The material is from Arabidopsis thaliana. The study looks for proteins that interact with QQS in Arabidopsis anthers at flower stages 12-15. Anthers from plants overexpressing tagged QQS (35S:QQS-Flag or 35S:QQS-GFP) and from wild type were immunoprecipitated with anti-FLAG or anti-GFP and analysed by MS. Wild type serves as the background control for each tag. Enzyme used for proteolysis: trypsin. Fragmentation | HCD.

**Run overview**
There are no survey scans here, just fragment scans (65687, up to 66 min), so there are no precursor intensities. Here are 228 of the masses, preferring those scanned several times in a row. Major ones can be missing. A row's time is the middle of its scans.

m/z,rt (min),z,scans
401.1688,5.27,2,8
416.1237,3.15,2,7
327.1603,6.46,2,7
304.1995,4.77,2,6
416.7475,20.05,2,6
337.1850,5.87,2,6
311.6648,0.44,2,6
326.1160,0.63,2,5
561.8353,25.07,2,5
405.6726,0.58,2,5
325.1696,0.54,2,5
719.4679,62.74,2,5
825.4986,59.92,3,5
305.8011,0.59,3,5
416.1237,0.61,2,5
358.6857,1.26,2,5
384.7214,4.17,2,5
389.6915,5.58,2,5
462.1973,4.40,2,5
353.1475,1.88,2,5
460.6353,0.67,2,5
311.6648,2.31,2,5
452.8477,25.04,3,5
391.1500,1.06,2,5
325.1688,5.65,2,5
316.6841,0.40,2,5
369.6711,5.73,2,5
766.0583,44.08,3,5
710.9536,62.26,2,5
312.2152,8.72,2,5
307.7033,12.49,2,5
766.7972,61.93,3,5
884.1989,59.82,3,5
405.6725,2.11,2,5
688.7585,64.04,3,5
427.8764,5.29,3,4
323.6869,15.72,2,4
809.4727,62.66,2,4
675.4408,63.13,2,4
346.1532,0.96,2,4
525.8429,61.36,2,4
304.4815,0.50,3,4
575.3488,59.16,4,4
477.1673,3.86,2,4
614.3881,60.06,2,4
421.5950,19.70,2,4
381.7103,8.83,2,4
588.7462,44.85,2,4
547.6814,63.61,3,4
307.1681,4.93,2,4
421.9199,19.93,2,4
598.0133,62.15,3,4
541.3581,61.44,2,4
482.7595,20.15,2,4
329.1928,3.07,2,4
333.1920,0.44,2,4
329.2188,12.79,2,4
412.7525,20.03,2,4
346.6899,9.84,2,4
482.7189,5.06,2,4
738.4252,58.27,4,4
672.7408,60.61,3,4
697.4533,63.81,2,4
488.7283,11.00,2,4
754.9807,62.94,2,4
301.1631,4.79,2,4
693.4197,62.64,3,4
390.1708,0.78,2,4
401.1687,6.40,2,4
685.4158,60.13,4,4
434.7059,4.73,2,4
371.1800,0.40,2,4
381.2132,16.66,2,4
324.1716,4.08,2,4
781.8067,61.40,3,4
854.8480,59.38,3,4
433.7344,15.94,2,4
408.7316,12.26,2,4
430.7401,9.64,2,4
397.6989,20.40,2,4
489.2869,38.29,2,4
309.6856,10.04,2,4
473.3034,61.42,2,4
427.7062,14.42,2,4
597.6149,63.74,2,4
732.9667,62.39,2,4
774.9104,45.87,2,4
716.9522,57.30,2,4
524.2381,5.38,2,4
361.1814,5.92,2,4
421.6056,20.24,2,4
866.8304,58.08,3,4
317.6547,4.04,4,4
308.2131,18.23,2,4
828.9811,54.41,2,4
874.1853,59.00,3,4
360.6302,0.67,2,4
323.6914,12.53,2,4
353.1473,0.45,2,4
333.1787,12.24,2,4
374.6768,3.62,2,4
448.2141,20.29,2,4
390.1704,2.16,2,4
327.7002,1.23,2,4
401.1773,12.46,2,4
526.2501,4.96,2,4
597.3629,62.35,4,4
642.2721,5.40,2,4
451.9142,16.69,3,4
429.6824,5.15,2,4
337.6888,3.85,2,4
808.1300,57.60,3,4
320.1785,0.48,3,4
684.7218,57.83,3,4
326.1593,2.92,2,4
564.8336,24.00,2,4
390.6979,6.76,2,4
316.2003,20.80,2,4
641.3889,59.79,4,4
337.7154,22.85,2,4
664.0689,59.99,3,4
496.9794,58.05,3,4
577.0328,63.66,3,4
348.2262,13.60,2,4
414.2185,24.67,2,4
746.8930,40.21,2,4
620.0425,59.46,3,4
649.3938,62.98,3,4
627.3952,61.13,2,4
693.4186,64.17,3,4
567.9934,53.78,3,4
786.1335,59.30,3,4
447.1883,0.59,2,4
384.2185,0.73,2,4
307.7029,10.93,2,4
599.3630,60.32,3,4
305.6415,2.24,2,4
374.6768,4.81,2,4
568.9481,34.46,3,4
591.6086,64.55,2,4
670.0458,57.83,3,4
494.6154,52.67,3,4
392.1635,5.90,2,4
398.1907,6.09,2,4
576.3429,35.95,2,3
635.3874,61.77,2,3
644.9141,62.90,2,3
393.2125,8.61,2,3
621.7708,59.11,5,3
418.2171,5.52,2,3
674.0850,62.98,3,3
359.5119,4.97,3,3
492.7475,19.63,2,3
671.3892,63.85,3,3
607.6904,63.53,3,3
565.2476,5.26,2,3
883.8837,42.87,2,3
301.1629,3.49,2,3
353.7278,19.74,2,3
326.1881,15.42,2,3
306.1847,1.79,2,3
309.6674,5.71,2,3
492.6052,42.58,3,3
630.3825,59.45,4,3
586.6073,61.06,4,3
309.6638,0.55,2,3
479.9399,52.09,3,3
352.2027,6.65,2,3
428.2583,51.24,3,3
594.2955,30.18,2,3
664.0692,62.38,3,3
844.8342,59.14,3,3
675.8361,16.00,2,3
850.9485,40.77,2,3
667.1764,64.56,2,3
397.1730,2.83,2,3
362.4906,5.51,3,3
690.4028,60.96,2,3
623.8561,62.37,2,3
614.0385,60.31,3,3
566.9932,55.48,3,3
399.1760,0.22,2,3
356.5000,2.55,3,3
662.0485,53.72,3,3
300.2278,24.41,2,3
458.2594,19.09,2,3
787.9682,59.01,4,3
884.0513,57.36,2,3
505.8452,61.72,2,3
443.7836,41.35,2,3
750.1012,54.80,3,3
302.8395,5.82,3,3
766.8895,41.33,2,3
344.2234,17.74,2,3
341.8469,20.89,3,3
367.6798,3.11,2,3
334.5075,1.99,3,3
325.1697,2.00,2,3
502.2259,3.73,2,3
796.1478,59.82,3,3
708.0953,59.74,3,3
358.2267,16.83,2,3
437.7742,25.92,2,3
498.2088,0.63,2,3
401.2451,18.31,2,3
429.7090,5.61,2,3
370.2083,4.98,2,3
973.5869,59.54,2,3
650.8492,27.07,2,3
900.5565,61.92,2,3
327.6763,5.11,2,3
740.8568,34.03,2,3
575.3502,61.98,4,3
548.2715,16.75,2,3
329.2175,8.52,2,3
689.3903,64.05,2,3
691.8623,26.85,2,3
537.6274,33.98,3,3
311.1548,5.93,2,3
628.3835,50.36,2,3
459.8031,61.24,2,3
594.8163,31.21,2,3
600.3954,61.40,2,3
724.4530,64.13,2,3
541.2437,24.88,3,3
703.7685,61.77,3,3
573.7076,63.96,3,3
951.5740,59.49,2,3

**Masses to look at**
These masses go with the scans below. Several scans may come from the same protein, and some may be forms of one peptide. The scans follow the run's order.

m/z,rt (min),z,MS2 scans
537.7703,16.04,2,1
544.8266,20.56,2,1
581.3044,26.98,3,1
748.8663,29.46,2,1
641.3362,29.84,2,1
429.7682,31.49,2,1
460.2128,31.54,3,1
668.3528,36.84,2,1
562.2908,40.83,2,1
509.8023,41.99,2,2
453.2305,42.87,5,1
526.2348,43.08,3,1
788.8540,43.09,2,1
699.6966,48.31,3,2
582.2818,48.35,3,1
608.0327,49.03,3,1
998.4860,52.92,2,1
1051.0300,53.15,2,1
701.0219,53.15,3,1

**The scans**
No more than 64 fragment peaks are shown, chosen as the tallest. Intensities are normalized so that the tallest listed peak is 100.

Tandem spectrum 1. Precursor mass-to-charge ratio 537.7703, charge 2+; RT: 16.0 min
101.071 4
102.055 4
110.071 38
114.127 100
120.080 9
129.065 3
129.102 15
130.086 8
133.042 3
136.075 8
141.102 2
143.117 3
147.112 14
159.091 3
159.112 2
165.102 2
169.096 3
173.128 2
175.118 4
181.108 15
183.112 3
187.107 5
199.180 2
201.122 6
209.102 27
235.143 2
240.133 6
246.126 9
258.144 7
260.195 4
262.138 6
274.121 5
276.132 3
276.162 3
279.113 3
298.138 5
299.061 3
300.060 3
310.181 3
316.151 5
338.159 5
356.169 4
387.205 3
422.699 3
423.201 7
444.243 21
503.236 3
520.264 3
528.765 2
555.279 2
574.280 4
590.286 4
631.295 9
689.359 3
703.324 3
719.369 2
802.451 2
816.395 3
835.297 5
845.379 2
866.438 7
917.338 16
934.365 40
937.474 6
Best candidate: HAFFQPAEK (prob. 0.99)
Interpreted peaks:
m/z 110.071: immonium H
m/z 209.102: b2+
m/z 444.243: y4+
m/z 129.102: y1-H2O+
m/z 181.108: a2+
m/z 147.112: y1+
m/z 120.080: immonium F
m/z 631.295: b5+
m/z 130.086: y1-NH3+
m/z 866.438: y7+
m/z 258.144: y2-H2O+
m/z 423.201: int. FFQ
m/z 937.474: y8+
m/z 338.159: b3-H2O+
m/z 298.138: int. PAE
m/z 316.151: b5++
m/z 356.169: b3+
m/z 101.071: immonium Q
m/z 102.055: immonium E
m/z 503.236: b4+
m/z 719.369: y6+
m/z 555.279: y5-NH3+
m/z 528.765: p-H2O++

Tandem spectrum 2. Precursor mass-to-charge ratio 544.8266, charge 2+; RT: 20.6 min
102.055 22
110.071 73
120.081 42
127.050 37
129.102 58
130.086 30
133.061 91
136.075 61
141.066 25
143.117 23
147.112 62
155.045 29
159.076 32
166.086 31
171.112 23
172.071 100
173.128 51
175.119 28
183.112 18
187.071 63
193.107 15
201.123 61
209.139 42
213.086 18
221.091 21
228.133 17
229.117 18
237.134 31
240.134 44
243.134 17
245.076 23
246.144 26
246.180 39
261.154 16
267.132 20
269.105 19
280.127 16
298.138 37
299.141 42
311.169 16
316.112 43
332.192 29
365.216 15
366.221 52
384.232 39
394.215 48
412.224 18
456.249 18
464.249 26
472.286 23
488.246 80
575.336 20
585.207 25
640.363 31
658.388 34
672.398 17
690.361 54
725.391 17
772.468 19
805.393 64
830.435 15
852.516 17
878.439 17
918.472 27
Best candidate: HVVLPPEVAK (prob. 0.30) or something unlisted (prob. 0.70)
Interpreted peaks:
m/z 110.071: immonium H
m/z 147.112: y1+
m/z 201.123: y2-NH3+
m/z 129.102: y1-H2O+
m/z 209.139: a2+
m/z 640.363: y6+
m/z 237.134: b2+
m/z 130.086: y1-NH3+
m/z 102.055: immonium E
m/z 852.516: y8+

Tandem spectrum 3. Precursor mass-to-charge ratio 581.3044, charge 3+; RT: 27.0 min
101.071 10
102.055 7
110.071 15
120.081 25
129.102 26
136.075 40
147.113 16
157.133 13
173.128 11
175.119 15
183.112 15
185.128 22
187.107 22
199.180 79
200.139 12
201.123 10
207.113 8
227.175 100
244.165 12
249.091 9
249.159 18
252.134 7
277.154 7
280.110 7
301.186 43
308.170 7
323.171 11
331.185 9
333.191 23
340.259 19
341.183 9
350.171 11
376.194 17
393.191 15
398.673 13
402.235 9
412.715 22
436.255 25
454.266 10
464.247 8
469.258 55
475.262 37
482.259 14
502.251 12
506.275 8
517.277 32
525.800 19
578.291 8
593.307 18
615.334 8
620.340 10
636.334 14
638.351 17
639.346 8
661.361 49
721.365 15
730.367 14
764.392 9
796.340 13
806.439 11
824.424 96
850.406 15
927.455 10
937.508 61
Best candidate: KPDPLSPATAQSFTPGK (prob. 0.90)
Interpreted peaks:
m/z 301.186: y3+
m/z 129.102: y1-H2O+
m/z 120.081: immonium F
m/z 187.107: y2-NH3+
m/z 638.351: b6+
m/z 147.113: y1+
m/z 721.365: b14++
m/z 636.334: y6+
m/z 806.439: b8+
m/z 323.171: b3-H2O+
m/z 101.071: immonium Q
m/z 620.340: b6-H2O+
m/z 764.392: y7+
m/z 402.235: y4+
m/z 341.183: b3+

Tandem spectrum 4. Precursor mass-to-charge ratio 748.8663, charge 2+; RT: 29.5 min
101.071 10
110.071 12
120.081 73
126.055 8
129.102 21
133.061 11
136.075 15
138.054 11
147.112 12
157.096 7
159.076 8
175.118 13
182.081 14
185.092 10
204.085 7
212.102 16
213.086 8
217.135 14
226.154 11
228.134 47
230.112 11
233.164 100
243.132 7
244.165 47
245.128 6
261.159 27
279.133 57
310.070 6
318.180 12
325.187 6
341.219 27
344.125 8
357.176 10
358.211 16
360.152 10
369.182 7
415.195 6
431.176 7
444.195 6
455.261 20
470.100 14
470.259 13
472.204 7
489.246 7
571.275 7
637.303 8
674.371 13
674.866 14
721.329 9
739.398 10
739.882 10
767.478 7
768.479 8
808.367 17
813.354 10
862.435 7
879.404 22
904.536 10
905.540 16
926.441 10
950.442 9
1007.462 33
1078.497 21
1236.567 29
Best candidate: FIGTAGAASTMMNPK (prob. 0.99)
Interpreted peaks:
m/z 233.164: a2+
m/z 120.081: immonium F
m/z 244.165: y2+
m/z 1007.462: y10+
m/z 1236.567: y13+
m/z 261.159: b2+
m/z 879.404: y8+
m/z 1078.497: y11+
m/z 129.102: y1-H2O+
m/z 808.367: y7+
m/z 212.102: int. NP
m/z 358.211: y3+
m/z 147.112: y1+
m/z 318.180: b3+
m/z 226.154: y2-H2O+
m/z 230.112: int. GTA
m/z 721.329: y6+
m/z 950.442: y9+
m/z 159.076: int. GT
m/z 489.246: y4+
Another precursor seems to contribute: FPDMVHALKPNPK/2 at m/z 747.40, with b2+ 245.128, b3+ 360.152, y4+ 455.261, y7+ 767.478, y8+ 904.536

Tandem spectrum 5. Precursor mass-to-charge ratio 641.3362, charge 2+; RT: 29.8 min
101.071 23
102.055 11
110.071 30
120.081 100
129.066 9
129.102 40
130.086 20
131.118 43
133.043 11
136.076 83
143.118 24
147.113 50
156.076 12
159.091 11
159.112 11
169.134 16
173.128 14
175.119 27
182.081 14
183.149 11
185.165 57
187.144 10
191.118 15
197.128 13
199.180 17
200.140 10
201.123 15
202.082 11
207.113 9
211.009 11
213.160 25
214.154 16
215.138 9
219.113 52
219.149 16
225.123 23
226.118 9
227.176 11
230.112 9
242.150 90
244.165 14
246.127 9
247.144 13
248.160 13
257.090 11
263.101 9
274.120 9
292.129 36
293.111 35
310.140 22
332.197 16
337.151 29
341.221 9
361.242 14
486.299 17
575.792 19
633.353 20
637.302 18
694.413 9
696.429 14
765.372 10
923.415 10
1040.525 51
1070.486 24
Best candidate: IQGSSDFSVLTK (prob. 0.90)
Interpreted peaks:
m/z 120.081: immonium F
m/z 242.150: b2+
m/z 1040.525: y10+
m/z 147.113: y1+
m/z 129.102: y1-H2O+
m/z 101.071: immonium Q
m/z 225.123: b2-NH3+
m/z 130.086: y1-NH3+
m/z 575.792: y11-H2O++
m/z 214.154: a2+
m/z 361.242: y3+
m/z 248.160: y2+
m/z 694.413: y6+

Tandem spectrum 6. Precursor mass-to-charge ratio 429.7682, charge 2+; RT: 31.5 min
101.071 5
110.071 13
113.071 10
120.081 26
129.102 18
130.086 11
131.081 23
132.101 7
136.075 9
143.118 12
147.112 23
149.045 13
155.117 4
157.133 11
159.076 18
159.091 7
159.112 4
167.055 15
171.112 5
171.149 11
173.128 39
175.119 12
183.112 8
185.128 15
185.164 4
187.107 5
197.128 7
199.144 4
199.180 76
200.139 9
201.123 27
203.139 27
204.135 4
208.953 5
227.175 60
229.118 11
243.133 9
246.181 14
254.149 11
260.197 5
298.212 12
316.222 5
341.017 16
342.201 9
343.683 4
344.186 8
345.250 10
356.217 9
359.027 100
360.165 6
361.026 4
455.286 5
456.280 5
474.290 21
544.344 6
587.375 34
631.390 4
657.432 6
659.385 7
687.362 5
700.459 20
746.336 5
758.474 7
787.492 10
Best candidate: ASLLEVVK (prob. 0.99)
Interpreted peaks:
m/z 587.375: y5+
m/z 147.112: y1+
m/z 131.081: a2+
m/z 474.290: y4+
m/z 700.459: y6+
m/z 159.076: b2+
m/z 129.102: y1-H2O+
m/z 246.181: y2+
m/z 254.149: b3-H2O+
m/z 130.086: y1-NH3+
m/z 787.492: y7+
m/z 345.250: y3+
m/z 342.201: int. LEV
m/z 356.217: int. LLE
m/z 455.286: int. LLEV
m/z 456.280: y4-H2O+

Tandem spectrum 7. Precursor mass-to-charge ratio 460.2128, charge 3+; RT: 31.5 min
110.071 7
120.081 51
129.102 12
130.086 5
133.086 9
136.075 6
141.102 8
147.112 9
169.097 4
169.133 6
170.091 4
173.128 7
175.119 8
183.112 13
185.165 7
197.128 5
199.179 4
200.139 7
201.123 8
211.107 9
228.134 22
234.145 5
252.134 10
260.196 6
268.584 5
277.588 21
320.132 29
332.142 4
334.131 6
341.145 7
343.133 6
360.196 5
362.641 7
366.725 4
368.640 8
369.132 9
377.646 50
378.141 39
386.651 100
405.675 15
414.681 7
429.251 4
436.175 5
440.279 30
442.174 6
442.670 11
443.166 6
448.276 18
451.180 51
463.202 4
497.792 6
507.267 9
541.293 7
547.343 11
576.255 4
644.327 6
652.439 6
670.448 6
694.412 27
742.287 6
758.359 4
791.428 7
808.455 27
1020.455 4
Best candidate: INMDFNHFANR (prob. 0.90)
Interpreted peaks:
m/z 120.081: immonium F
m/z 228.134: b2+
m/z 211.107: b2-NH3+
m/z 507.267: y4+
m/z 175.119: y1+
m/z 200.139: a2+
m/z 110.071: immonium H
m/z 644.327: y5+
m/z 360.196: y3+
m/z 1020.455: y8+
m/z 758.359: y6+
m/z 576.255: y9++

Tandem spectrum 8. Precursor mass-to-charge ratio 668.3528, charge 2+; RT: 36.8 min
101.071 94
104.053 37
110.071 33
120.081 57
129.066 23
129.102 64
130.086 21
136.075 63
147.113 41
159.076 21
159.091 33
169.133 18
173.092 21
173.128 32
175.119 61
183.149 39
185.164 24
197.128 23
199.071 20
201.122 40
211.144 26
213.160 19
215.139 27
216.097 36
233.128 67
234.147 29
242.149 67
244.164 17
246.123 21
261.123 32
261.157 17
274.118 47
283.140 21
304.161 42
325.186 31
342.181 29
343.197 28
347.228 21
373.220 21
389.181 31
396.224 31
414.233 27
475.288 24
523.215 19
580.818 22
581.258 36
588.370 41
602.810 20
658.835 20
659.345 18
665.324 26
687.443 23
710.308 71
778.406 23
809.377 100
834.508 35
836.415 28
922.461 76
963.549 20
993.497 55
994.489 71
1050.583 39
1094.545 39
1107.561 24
Best candidate: AGLTALVEYNER (prob. 0.99)
Interpreted peaks:
m/z 809.377: y6+
m/z 101.071: a2+
m/z 922.461: y7+
m/z 710.308: y5+
m/z 242.149: b3+
m/z 136.075: immonium Y
m/z 175.119: y1+
m/z 993.497: y8+
m/z 304.161: y2+
m/z 1094.545: y9+
m/z 396.224: b5-H2O+
m/z 325.186: b4-H2O+
m/z 343.197: b4+
m/z 414.233: b5+
m/z 129.066: b2+
m/z 659.345: p-H2O++

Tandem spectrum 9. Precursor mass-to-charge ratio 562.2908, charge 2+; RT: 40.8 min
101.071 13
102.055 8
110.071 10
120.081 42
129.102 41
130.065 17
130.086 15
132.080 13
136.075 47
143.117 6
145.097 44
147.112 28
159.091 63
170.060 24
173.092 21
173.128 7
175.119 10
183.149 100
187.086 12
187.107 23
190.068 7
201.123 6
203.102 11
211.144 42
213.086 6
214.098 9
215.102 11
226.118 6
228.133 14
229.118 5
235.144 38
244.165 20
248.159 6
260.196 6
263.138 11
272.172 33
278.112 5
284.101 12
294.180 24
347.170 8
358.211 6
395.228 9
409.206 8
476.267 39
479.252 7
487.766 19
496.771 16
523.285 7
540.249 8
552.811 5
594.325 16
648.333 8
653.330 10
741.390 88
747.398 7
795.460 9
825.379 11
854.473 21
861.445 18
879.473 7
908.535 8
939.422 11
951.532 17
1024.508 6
Best candidate: VYNVSDWIK (prob. 0.99)
Interpreted peaks:
m/z 159.091: immonium W
m/z 136.075: immonium Y
m/z 129.102: y1-H2O+
m/z 235.144: a2+
m/z 147.112: y1+
m/z 861.445: y7+
m/z 130.086: y1-NH3+
m/z 263.138: b2+
m/z 648.333: y5+
m/z 747.398: y6+
m/z 1024.508: y8+
m/z 260.196: y2+
Another precursor seems to contribute: TAPIFAQFTK/2 at m/z 562.31, with b2+ 173.092, y2+ 248.159, y3+ 395.228, y4+ 523.285, y5+ 594.325, y6+ 741.390, y7+ 854.473, y8+ 951.532

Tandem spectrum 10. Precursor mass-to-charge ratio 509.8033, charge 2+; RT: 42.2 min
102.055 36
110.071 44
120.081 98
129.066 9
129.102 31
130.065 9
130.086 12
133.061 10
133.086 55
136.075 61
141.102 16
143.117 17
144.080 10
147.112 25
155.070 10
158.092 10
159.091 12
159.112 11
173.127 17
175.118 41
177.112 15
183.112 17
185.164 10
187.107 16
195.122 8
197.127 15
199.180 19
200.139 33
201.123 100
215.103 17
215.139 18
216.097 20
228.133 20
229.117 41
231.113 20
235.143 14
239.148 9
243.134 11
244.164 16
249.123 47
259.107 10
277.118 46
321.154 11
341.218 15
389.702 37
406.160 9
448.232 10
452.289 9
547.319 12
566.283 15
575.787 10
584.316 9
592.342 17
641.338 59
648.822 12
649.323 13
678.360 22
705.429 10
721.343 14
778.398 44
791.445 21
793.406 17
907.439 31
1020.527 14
Best candidate: VDVLFANIK (prob. 0.90)
Interpreted peaks:
m/z 120.081: immonium F
m/z 129.102: y1-H2O+
m/z 147.112: y1+
m/z 592.342: y5+
m/z 215.103: b2+
m/z 187.107: a2+
m/z 130.086: y1-NH3+
m/z 705.429: y6+

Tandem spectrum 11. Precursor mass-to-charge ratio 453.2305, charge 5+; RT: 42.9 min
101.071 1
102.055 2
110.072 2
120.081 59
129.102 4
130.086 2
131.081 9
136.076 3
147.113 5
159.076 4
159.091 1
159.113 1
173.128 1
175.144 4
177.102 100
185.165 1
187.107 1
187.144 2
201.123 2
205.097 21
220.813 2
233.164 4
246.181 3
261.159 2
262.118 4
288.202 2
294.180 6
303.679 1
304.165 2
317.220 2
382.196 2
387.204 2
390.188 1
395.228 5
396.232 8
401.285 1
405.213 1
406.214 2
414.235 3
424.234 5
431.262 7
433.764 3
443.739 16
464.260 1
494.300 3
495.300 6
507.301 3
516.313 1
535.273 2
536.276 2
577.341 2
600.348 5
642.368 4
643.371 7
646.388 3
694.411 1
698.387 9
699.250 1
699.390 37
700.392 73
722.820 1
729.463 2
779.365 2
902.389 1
Best candidate: unassigned

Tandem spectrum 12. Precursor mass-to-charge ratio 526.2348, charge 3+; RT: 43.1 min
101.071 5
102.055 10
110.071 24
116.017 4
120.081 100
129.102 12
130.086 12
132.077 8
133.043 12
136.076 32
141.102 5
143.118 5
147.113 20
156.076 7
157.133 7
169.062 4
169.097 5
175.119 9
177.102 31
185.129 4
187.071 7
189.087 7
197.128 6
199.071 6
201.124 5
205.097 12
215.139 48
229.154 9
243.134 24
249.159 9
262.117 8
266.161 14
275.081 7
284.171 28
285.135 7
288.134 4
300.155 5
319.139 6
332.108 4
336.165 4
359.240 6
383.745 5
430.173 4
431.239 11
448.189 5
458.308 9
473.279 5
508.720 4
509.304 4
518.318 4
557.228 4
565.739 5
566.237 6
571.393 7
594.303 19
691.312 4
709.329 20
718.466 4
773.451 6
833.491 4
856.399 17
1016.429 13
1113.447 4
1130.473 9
Best candidate: IEGFNC(+57.02)FDYFHK (prob. 0.99)
Interpreted peaks:
m/z 120.081: immonium F
m/z 215.139: a2+
m/z 136.076: immonium Y
m/z 177.102: int. GF-CO
m/z 284.171: y2+
m/z 110.071: immonium H
m/z 243.134: b2+
m/z 709.329: y5+
m/z 147.113: y1+
m/z 594.303: y4+
m/z 856.399: y6+
m/z 266.161: y2-H2O+
m/z 1016.429: y7+
m/z 133.043: immonium C(cam)
m/z 130.086: y1-NH3+
m/z 129.102: y1-H2O+
m/z 205.097: int. GF
m/z 431.239: y3+
m/z 102.055: immonium E
m/z 1130.473: y8+
m/z 262.117: int. FN
m/z 285.135: int. FH
m/z 187.071: int. EG
m/z 275.081: int. NC(+57.02)
m/z 566.237: y8++ iso1
m/z 319.139: int. GFN
m/z 300.155: b3+
m/z 565.739: y8++
m/z 557.228: y8-NH3++
m/z 508.720: y7++
m/z 1113.447: y8-NH3+
m/z 169.062: int. EG-H2O
Another precursor seems to contribute: DTDFLVLAR/2 at m/z 525.28, with y1+ 175.119, b3+ 332.108, y3+ 359.240, y4+ 458.308, y5+ 571.393, y7+ 833.491

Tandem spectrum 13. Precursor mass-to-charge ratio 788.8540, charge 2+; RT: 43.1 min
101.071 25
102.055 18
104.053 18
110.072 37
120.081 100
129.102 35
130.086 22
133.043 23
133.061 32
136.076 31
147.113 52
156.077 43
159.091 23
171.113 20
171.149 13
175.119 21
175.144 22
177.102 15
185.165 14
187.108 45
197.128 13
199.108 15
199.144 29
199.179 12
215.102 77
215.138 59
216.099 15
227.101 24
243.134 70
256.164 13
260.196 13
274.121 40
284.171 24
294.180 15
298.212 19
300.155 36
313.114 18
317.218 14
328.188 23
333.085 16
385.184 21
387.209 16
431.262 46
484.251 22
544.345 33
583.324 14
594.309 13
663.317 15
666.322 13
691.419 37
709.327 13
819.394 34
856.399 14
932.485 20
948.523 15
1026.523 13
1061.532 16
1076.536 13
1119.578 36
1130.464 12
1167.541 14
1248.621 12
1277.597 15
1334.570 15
The same neutral mass as scan 12, at another charge and at about the same time. Recurring here: that scan's b2+, b3+, y1+, y2+, y4+, y5+, y6+ and y8+.
Best candidate: IEGFNC(+57.02)FDYFHK (prob. 0.90)
Interpreted peaks:
m/z 120.081: immonium F
m/z 243.134: b2+
m/z 215.138: a2+
m/z 147.113: y1+
m/z 110.072: immonium H
m/z 300.155: b3+
m/z 129.102: y1-H2O+
m/z 136.076: immonium Y
m/z 284.171: y2+
m/z 133.043: immonium C(cam)
m/z 130.086: y1-NH3+
m/z 102.055: immonium E
m/z 1334.570: y10+
m/z 856.399: y6+
m/z 594.309: y4+
m/z 709.327: y5+
m/z 1130.464: y8+

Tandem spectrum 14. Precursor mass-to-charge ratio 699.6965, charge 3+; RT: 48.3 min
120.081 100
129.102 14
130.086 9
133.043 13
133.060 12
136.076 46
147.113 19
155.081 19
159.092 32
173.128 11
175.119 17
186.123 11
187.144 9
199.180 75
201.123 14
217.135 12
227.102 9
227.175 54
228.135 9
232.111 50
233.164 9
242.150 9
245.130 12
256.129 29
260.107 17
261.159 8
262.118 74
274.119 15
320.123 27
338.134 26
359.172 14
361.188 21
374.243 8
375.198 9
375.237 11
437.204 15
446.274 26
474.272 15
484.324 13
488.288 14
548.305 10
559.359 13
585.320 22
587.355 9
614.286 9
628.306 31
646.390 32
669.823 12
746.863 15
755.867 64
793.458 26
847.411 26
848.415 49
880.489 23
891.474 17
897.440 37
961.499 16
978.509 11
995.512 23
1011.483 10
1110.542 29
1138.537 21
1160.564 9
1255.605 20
Best candidate: IIFNVPGTPFNPHDSNSLK (prob. 0.99)
Interpreted peaks:
m/z 120.081: immonium F
m/z 199.180: a2+
m/z 755.867: y14++
m/z 227.175: b2+
m/z 897.440: y8+
m/z 628.306: y11++
m/z 256.129: int. PGT
m/z 361.188: int. FNV
m/z 1255.605: y11+
m/z 147.113: y1+
m/z 746.863: y14-H2O++
m/z 474.272: int. IFNV
m/z 359.172: int. PFN
m/z 129.102: y1-H2O+
m/z 488.288: b4+
m/z 559.359: a5+
m/z 669.823: y12-H2O++
m/z 548.305: y5+
m/z 1011.483: y9+
m/z 130.086: y1-NH3+
m/z 587.355: b5+
m/z 374.243: b3+

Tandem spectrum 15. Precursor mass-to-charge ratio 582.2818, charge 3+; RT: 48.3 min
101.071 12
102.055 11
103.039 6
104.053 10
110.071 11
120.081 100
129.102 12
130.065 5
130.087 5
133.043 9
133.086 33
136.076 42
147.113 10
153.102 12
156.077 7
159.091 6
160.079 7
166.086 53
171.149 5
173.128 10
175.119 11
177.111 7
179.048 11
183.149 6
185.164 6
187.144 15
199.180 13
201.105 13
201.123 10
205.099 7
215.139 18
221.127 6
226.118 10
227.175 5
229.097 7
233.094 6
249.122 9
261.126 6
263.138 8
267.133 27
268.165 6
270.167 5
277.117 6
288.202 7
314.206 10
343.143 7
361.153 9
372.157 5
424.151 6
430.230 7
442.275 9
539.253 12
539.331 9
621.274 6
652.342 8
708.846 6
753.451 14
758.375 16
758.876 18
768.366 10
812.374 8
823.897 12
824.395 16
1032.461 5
Best candidate: GSVIDQLGYC(+57.02)INSYR (prob. 0.90)
Interpreted peaks:
m/z 136.076: immonium Y
m/z 539.253: y4+
m/z 101.071: immonium Q
m/z 175.119: y1+
m/z 226.118: b3-H2O+
m/z 133.043: immonium C(cam)
m/z 652.342: y5+
m/z 812.374: y6+
m/z 261.126: y4-H2O++
m/z 1032.461: y8+

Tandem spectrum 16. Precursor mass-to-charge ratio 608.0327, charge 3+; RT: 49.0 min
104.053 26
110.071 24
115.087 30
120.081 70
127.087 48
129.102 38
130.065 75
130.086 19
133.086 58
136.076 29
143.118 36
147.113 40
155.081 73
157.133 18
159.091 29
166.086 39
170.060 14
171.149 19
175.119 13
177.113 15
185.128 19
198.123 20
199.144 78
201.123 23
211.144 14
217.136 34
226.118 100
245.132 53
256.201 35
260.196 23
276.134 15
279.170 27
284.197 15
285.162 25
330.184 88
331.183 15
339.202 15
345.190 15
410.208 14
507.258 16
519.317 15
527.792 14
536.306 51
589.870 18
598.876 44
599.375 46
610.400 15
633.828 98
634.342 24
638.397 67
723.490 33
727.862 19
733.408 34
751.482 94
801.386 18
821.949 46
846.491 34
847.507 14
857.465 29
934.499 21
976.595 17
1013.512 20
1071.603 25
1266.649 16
Best candidate: LRPATVLPQLVDASTLK (prob. 0.99)
Interpreted peaks:
m/z 751.482: b7+
m/z 638.397: b6+
m/z 536.306: y10++
m/z 127.087: b2-NH3++
m/z 147.113: y1+
m/z 129.102: y1-H2O+
m/z 846.491: y8+
m/z 733.408: y7+
m/z 723.490: a7+
m/z 1071.603: y10+
m/z 634.342: y6+
m/z 260.196: y2+
m/z 130.086: y1-NH3+
m/z 976.595: b9+
m/z 610.400: a6+
m/z 519.317: y5+
m/z 339.202: int. LPQ
m/z 527.792: y10-NH3++
m/z 175.119: b3-H2O++

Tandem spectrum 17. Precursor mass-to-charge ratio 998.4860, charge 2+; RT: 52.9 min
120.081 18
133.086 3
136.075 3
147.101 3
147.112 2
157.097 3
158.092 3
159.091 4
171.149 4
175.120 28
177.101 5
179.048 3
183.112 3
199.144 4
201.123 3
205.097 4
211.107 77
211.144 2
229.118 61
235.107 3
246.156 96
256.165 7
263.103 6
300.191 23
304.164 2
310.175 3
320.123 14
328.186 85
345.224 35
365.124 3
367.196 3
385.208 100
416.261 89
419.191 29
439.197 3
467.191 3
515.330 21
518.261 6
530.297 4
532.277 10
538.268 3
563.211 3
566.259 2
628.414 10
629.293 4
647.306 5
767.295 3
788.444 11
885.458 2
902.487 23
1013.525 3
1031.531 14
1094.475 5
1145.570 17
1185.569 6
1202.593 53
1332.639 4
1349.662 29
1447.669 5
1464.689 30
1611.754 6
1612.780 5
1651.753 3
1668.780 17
Best candidate: (+42.01)-SVVGFDFGNENC(+57.02)LVAVAR (prob. 0.99)
Interpreted peaks:
m/z 385.208: b4+
m/z 246.156: y2+
m/z 416.261: y4+
m/z 328.186: b3+
m/z 211.107: b2-H2O+
m/z 229.118: b2+
m/z 1202.593: y11+
m/z 345.224: y3+
m/z 1464.689: y13+
m/z 419.191: int. VGFD
m/z 1349.662: y12+
m/z 175.120: y1+
m/z 902.487: y8+
m/z 300.191: a3+
m/z 515.330: y5+
m/z 120.081: immonium F
m/z 1145.570: y10+
m/z 1668.780: y15+
m/z 1031.531: y9+
m/z 320.123: int. GFD
m/z 788.444: y7+
m/z 532.277: b5+
m/z 628.414: y6+
m/z 256.165: int. VVG
m/z 263.103: int. FD
m/z 1611.754: y14+
m/z 1185.569: y11-NH3+
m/z 177.101: int. GF-CO
m/z 1447.669: y13-NH3+
m/z 1094.475: b10+
m/z 647.306: b6+
m/z 205.097: int. GF
m/z 1332.639: y12-NH3+
m/z 199.144: int. VV
m/z 629.293: b6-H2O+
m/z 171.149: int. VV-CO
m/z 235.107: int. FD-CO
m/z 1013.525: y9-H2O+
m/z 1651.753: b15+
m/z 467.191: int. GFDF
m/z 157.097: int. VG
m/z 367.196: b4-H2O+
m/z 201.123: a2+
m/z 310.175: b3-H2O+
m/z 158.092: y1-NH3+
m/z 885.458: y8-NH3+
m/z 304.164: int. VGF

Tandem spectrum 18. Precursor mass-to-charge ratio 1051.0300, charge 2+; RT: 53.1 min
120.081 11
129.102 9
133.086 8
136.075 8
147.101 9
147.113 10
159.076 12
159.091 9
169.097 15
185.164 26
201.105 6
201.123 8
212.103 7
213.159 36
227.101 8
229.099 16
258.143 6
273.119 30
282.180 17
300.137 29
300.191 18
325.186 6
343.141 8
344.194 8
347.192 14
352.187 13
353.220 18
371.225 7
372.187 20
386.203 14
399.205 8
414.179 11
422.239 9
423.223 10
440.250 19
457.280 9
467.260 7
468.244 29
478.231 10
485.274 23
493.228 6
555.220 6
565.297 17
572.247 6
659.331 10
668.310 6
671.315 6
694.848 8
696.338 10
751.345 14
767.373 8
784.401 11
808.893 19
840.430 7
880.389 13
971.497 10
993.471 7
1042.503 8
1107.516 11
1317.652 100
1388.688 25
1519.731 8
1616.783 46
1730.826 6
Best candidate: VLSANPMAPLNIEC(+57.02)LMAEK (prob. 0.99)
Interpreted peaks:
m/z 1317.652: y11+
m/z 1616.783: y14+
m/z 213.159: b2+
m/z 273.119: int. SAN
m/z 468.244: b5-NH3+
m/z 300.137: int. PMA
m/z 185.164: a2+
m/z 1388.688: y12+
m/z 485.274: b5+
m/z 808.893: y14++
m/z 353.220: b4-H2O+
m/z 300.191: b3+
m/z 565.297: b6-NH3+
m/z 282.180: b3-H2O+
m/z 229.099: int. PM
m/z 169.097: int. AP
m/z 386.203: int. LSAN
m/z 751.345: y6+
m/z 347.192: y3+
m/z 880.389: y7+
m/z 159.076: int. SA
m/z 1107.516: y9+
m/z 414.179: int. ANPM
m/z 784.401: b8+
m/z 147.113: y1+
m/z 696.338: b7-NH3+
m/z 478.231: y4+
m/z 659.331: y11++
m/z 129.102: y1-H2O+
m/z 201.123: int. LS
m/z 767.373: b8-NH3+
m/z 1519.731: y13+
m/z 694.848: y12++
m/z 343.141: int. NPM
m/z 371.225: b4+
m/z 467.260: b5-H2O+
m/z 212.103: int. NP
m/z 993.471: y8+
m/z 201.105: int. PM-CO
m/z 325.186: int. PLN
m/z 258.143: y2-H2O+
m/z 1730.826: y15+

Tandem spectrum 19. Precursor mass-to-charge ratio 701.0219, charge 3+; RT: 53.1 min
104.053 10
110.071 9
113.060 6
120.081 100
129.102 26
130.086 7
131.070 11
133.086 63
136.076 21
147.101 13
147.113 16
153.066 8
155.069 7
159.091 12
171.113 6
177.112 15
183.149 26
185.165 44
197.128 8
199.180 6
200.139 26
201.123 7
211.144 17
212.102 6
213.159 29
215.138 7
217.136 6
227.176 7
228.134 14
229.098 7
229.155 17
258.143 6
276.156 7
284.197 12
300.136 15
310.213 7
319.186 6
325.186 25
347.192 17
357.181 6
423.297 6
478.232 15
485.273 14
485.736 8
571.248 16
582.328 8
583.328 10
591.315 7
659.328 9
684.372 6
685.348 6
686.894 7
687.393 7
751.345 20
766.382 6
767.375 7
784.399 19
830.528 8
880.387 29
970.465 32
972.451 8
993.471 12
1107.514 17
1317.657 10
The same neutral mass as scan 18, in a different charge state and at about the same time. Recurring here: that scan's y3+, y4+, y6+, y7+, y8+, y9+, y11+ and y11++.
Best candidate: VLSANPMAPLNIEC(+57.02)LMAEK (prob. 0.99)
Interpreted peaks:
m/z 185.165: a2+
m/z 213.159: b2+
m/z 880.387: y7+
m/z 129.102: y1-H2O+
m/z 325.186: int. PLN
m/z 751.345: y6+
m/z 784.399: b8+
m/z 1107.514: y9+
m/z 347.192: y3+
m/z 147.113: y1+
m/z 300.136: int. PMA
m/z 478.232: y4+
m/z 485.273: b5+
m/z 993.471: y8+
m/z 104.053: immonium M
m/z 1317.657: y11+
m/z 659.328: y11++
m/z 582.328: b6+
m/z 767.375: b8-NH3+
m/z 130.086: y1-NH3+
m/z 591.315: y5+
m/z 276.156: y2+
m/z 258.143: y2-H2O+
m/z 766.382: b8-H2O+

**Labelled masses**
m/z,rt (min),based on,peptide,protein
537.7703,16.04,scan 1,HAFFQPAEK,SPT16
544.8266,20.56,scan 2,HVVLPPEVAK (only a guess),"CKS1 (or a close relative), if the peptide is right"
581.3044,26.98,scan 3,KPDPLSPATAQSFTPGK,Quinone oxidoreductase-like protein (Q9LFK5)
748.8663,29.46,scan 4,FIGTAGAASTMMNPK,HSP70-15 (or a close relative)
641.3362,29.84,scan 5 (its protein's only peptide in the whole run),IQGSSDFSVLTK,At5g22620 (rests on one peptide)
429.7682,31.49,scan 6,ASLLEVVK,SPT16
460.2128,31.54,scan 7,INMDFNHFANR,SPT16
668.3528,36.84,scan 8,AGLTALVEYNER,W2 domain-containing protein (A0A5S9WSD8)
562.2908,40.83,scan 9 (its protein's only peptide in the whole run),VYNVSDWIK,SLD1 (rests on one peptide)
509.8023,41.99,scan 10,VDVLFANIK,SPT16
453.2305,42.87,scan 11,unlabelled,-
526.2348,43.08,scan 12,IEGFNC(+57.02)FDYFHK,Quinone oxidoreductase-like protein (Q9LFK5)
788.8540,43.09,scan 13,IEGFNC(+57.02)FDYFHK,Quinone oxidoreductase-like protein (Q9LFK5)
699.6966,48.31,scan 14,IIFNVPGTPFNPHDSNSLK,SPT16
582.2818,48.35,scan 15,GSVIDQLGYC(+57.02)INSYR,HSP70-15 (or a close relative)
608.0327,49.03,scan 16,LRPATVLPQLVDASTLK,IMDH2 (or a close relative)
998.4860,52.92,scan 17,(+42.01)-SVVGFDFGNENC(+57.02)LVAVAR,HSP70-15 (or a close relative)
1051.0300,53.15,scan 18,VLSANPMAPLNIEC(+57.02)LMAEK,HSP70-15
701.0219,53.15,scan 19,VLSANPMAPLNIEC(+57.02)LMAEK,HSP70-15

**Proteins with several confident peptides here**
- Scans 1, 6, 7, 10 and 14: 5 peptides of FACT complex subunit SPT16 (SPT16, O82491). These scans cover residues 105-112, 597-615, 717-734 and 797-807 of its 1074 residues.
- Scans 3, 12 and 13: 2 peptides of Quinone oxidoreductase-like protein (At5g16960, Q9LFK5). These scans cover residues 61-77 and 282-293 of its 346 residues.
- Scans 4, 15, 17, 18 and 19: 4 peptides of Heat shock 70 kDa protein 15 (HSP70-15, F4HQD4). These scans cover residues 2-19, 47-61, 274-292 and 701-715 of its 831 residues. 3 of the peptides could also come from a close relative.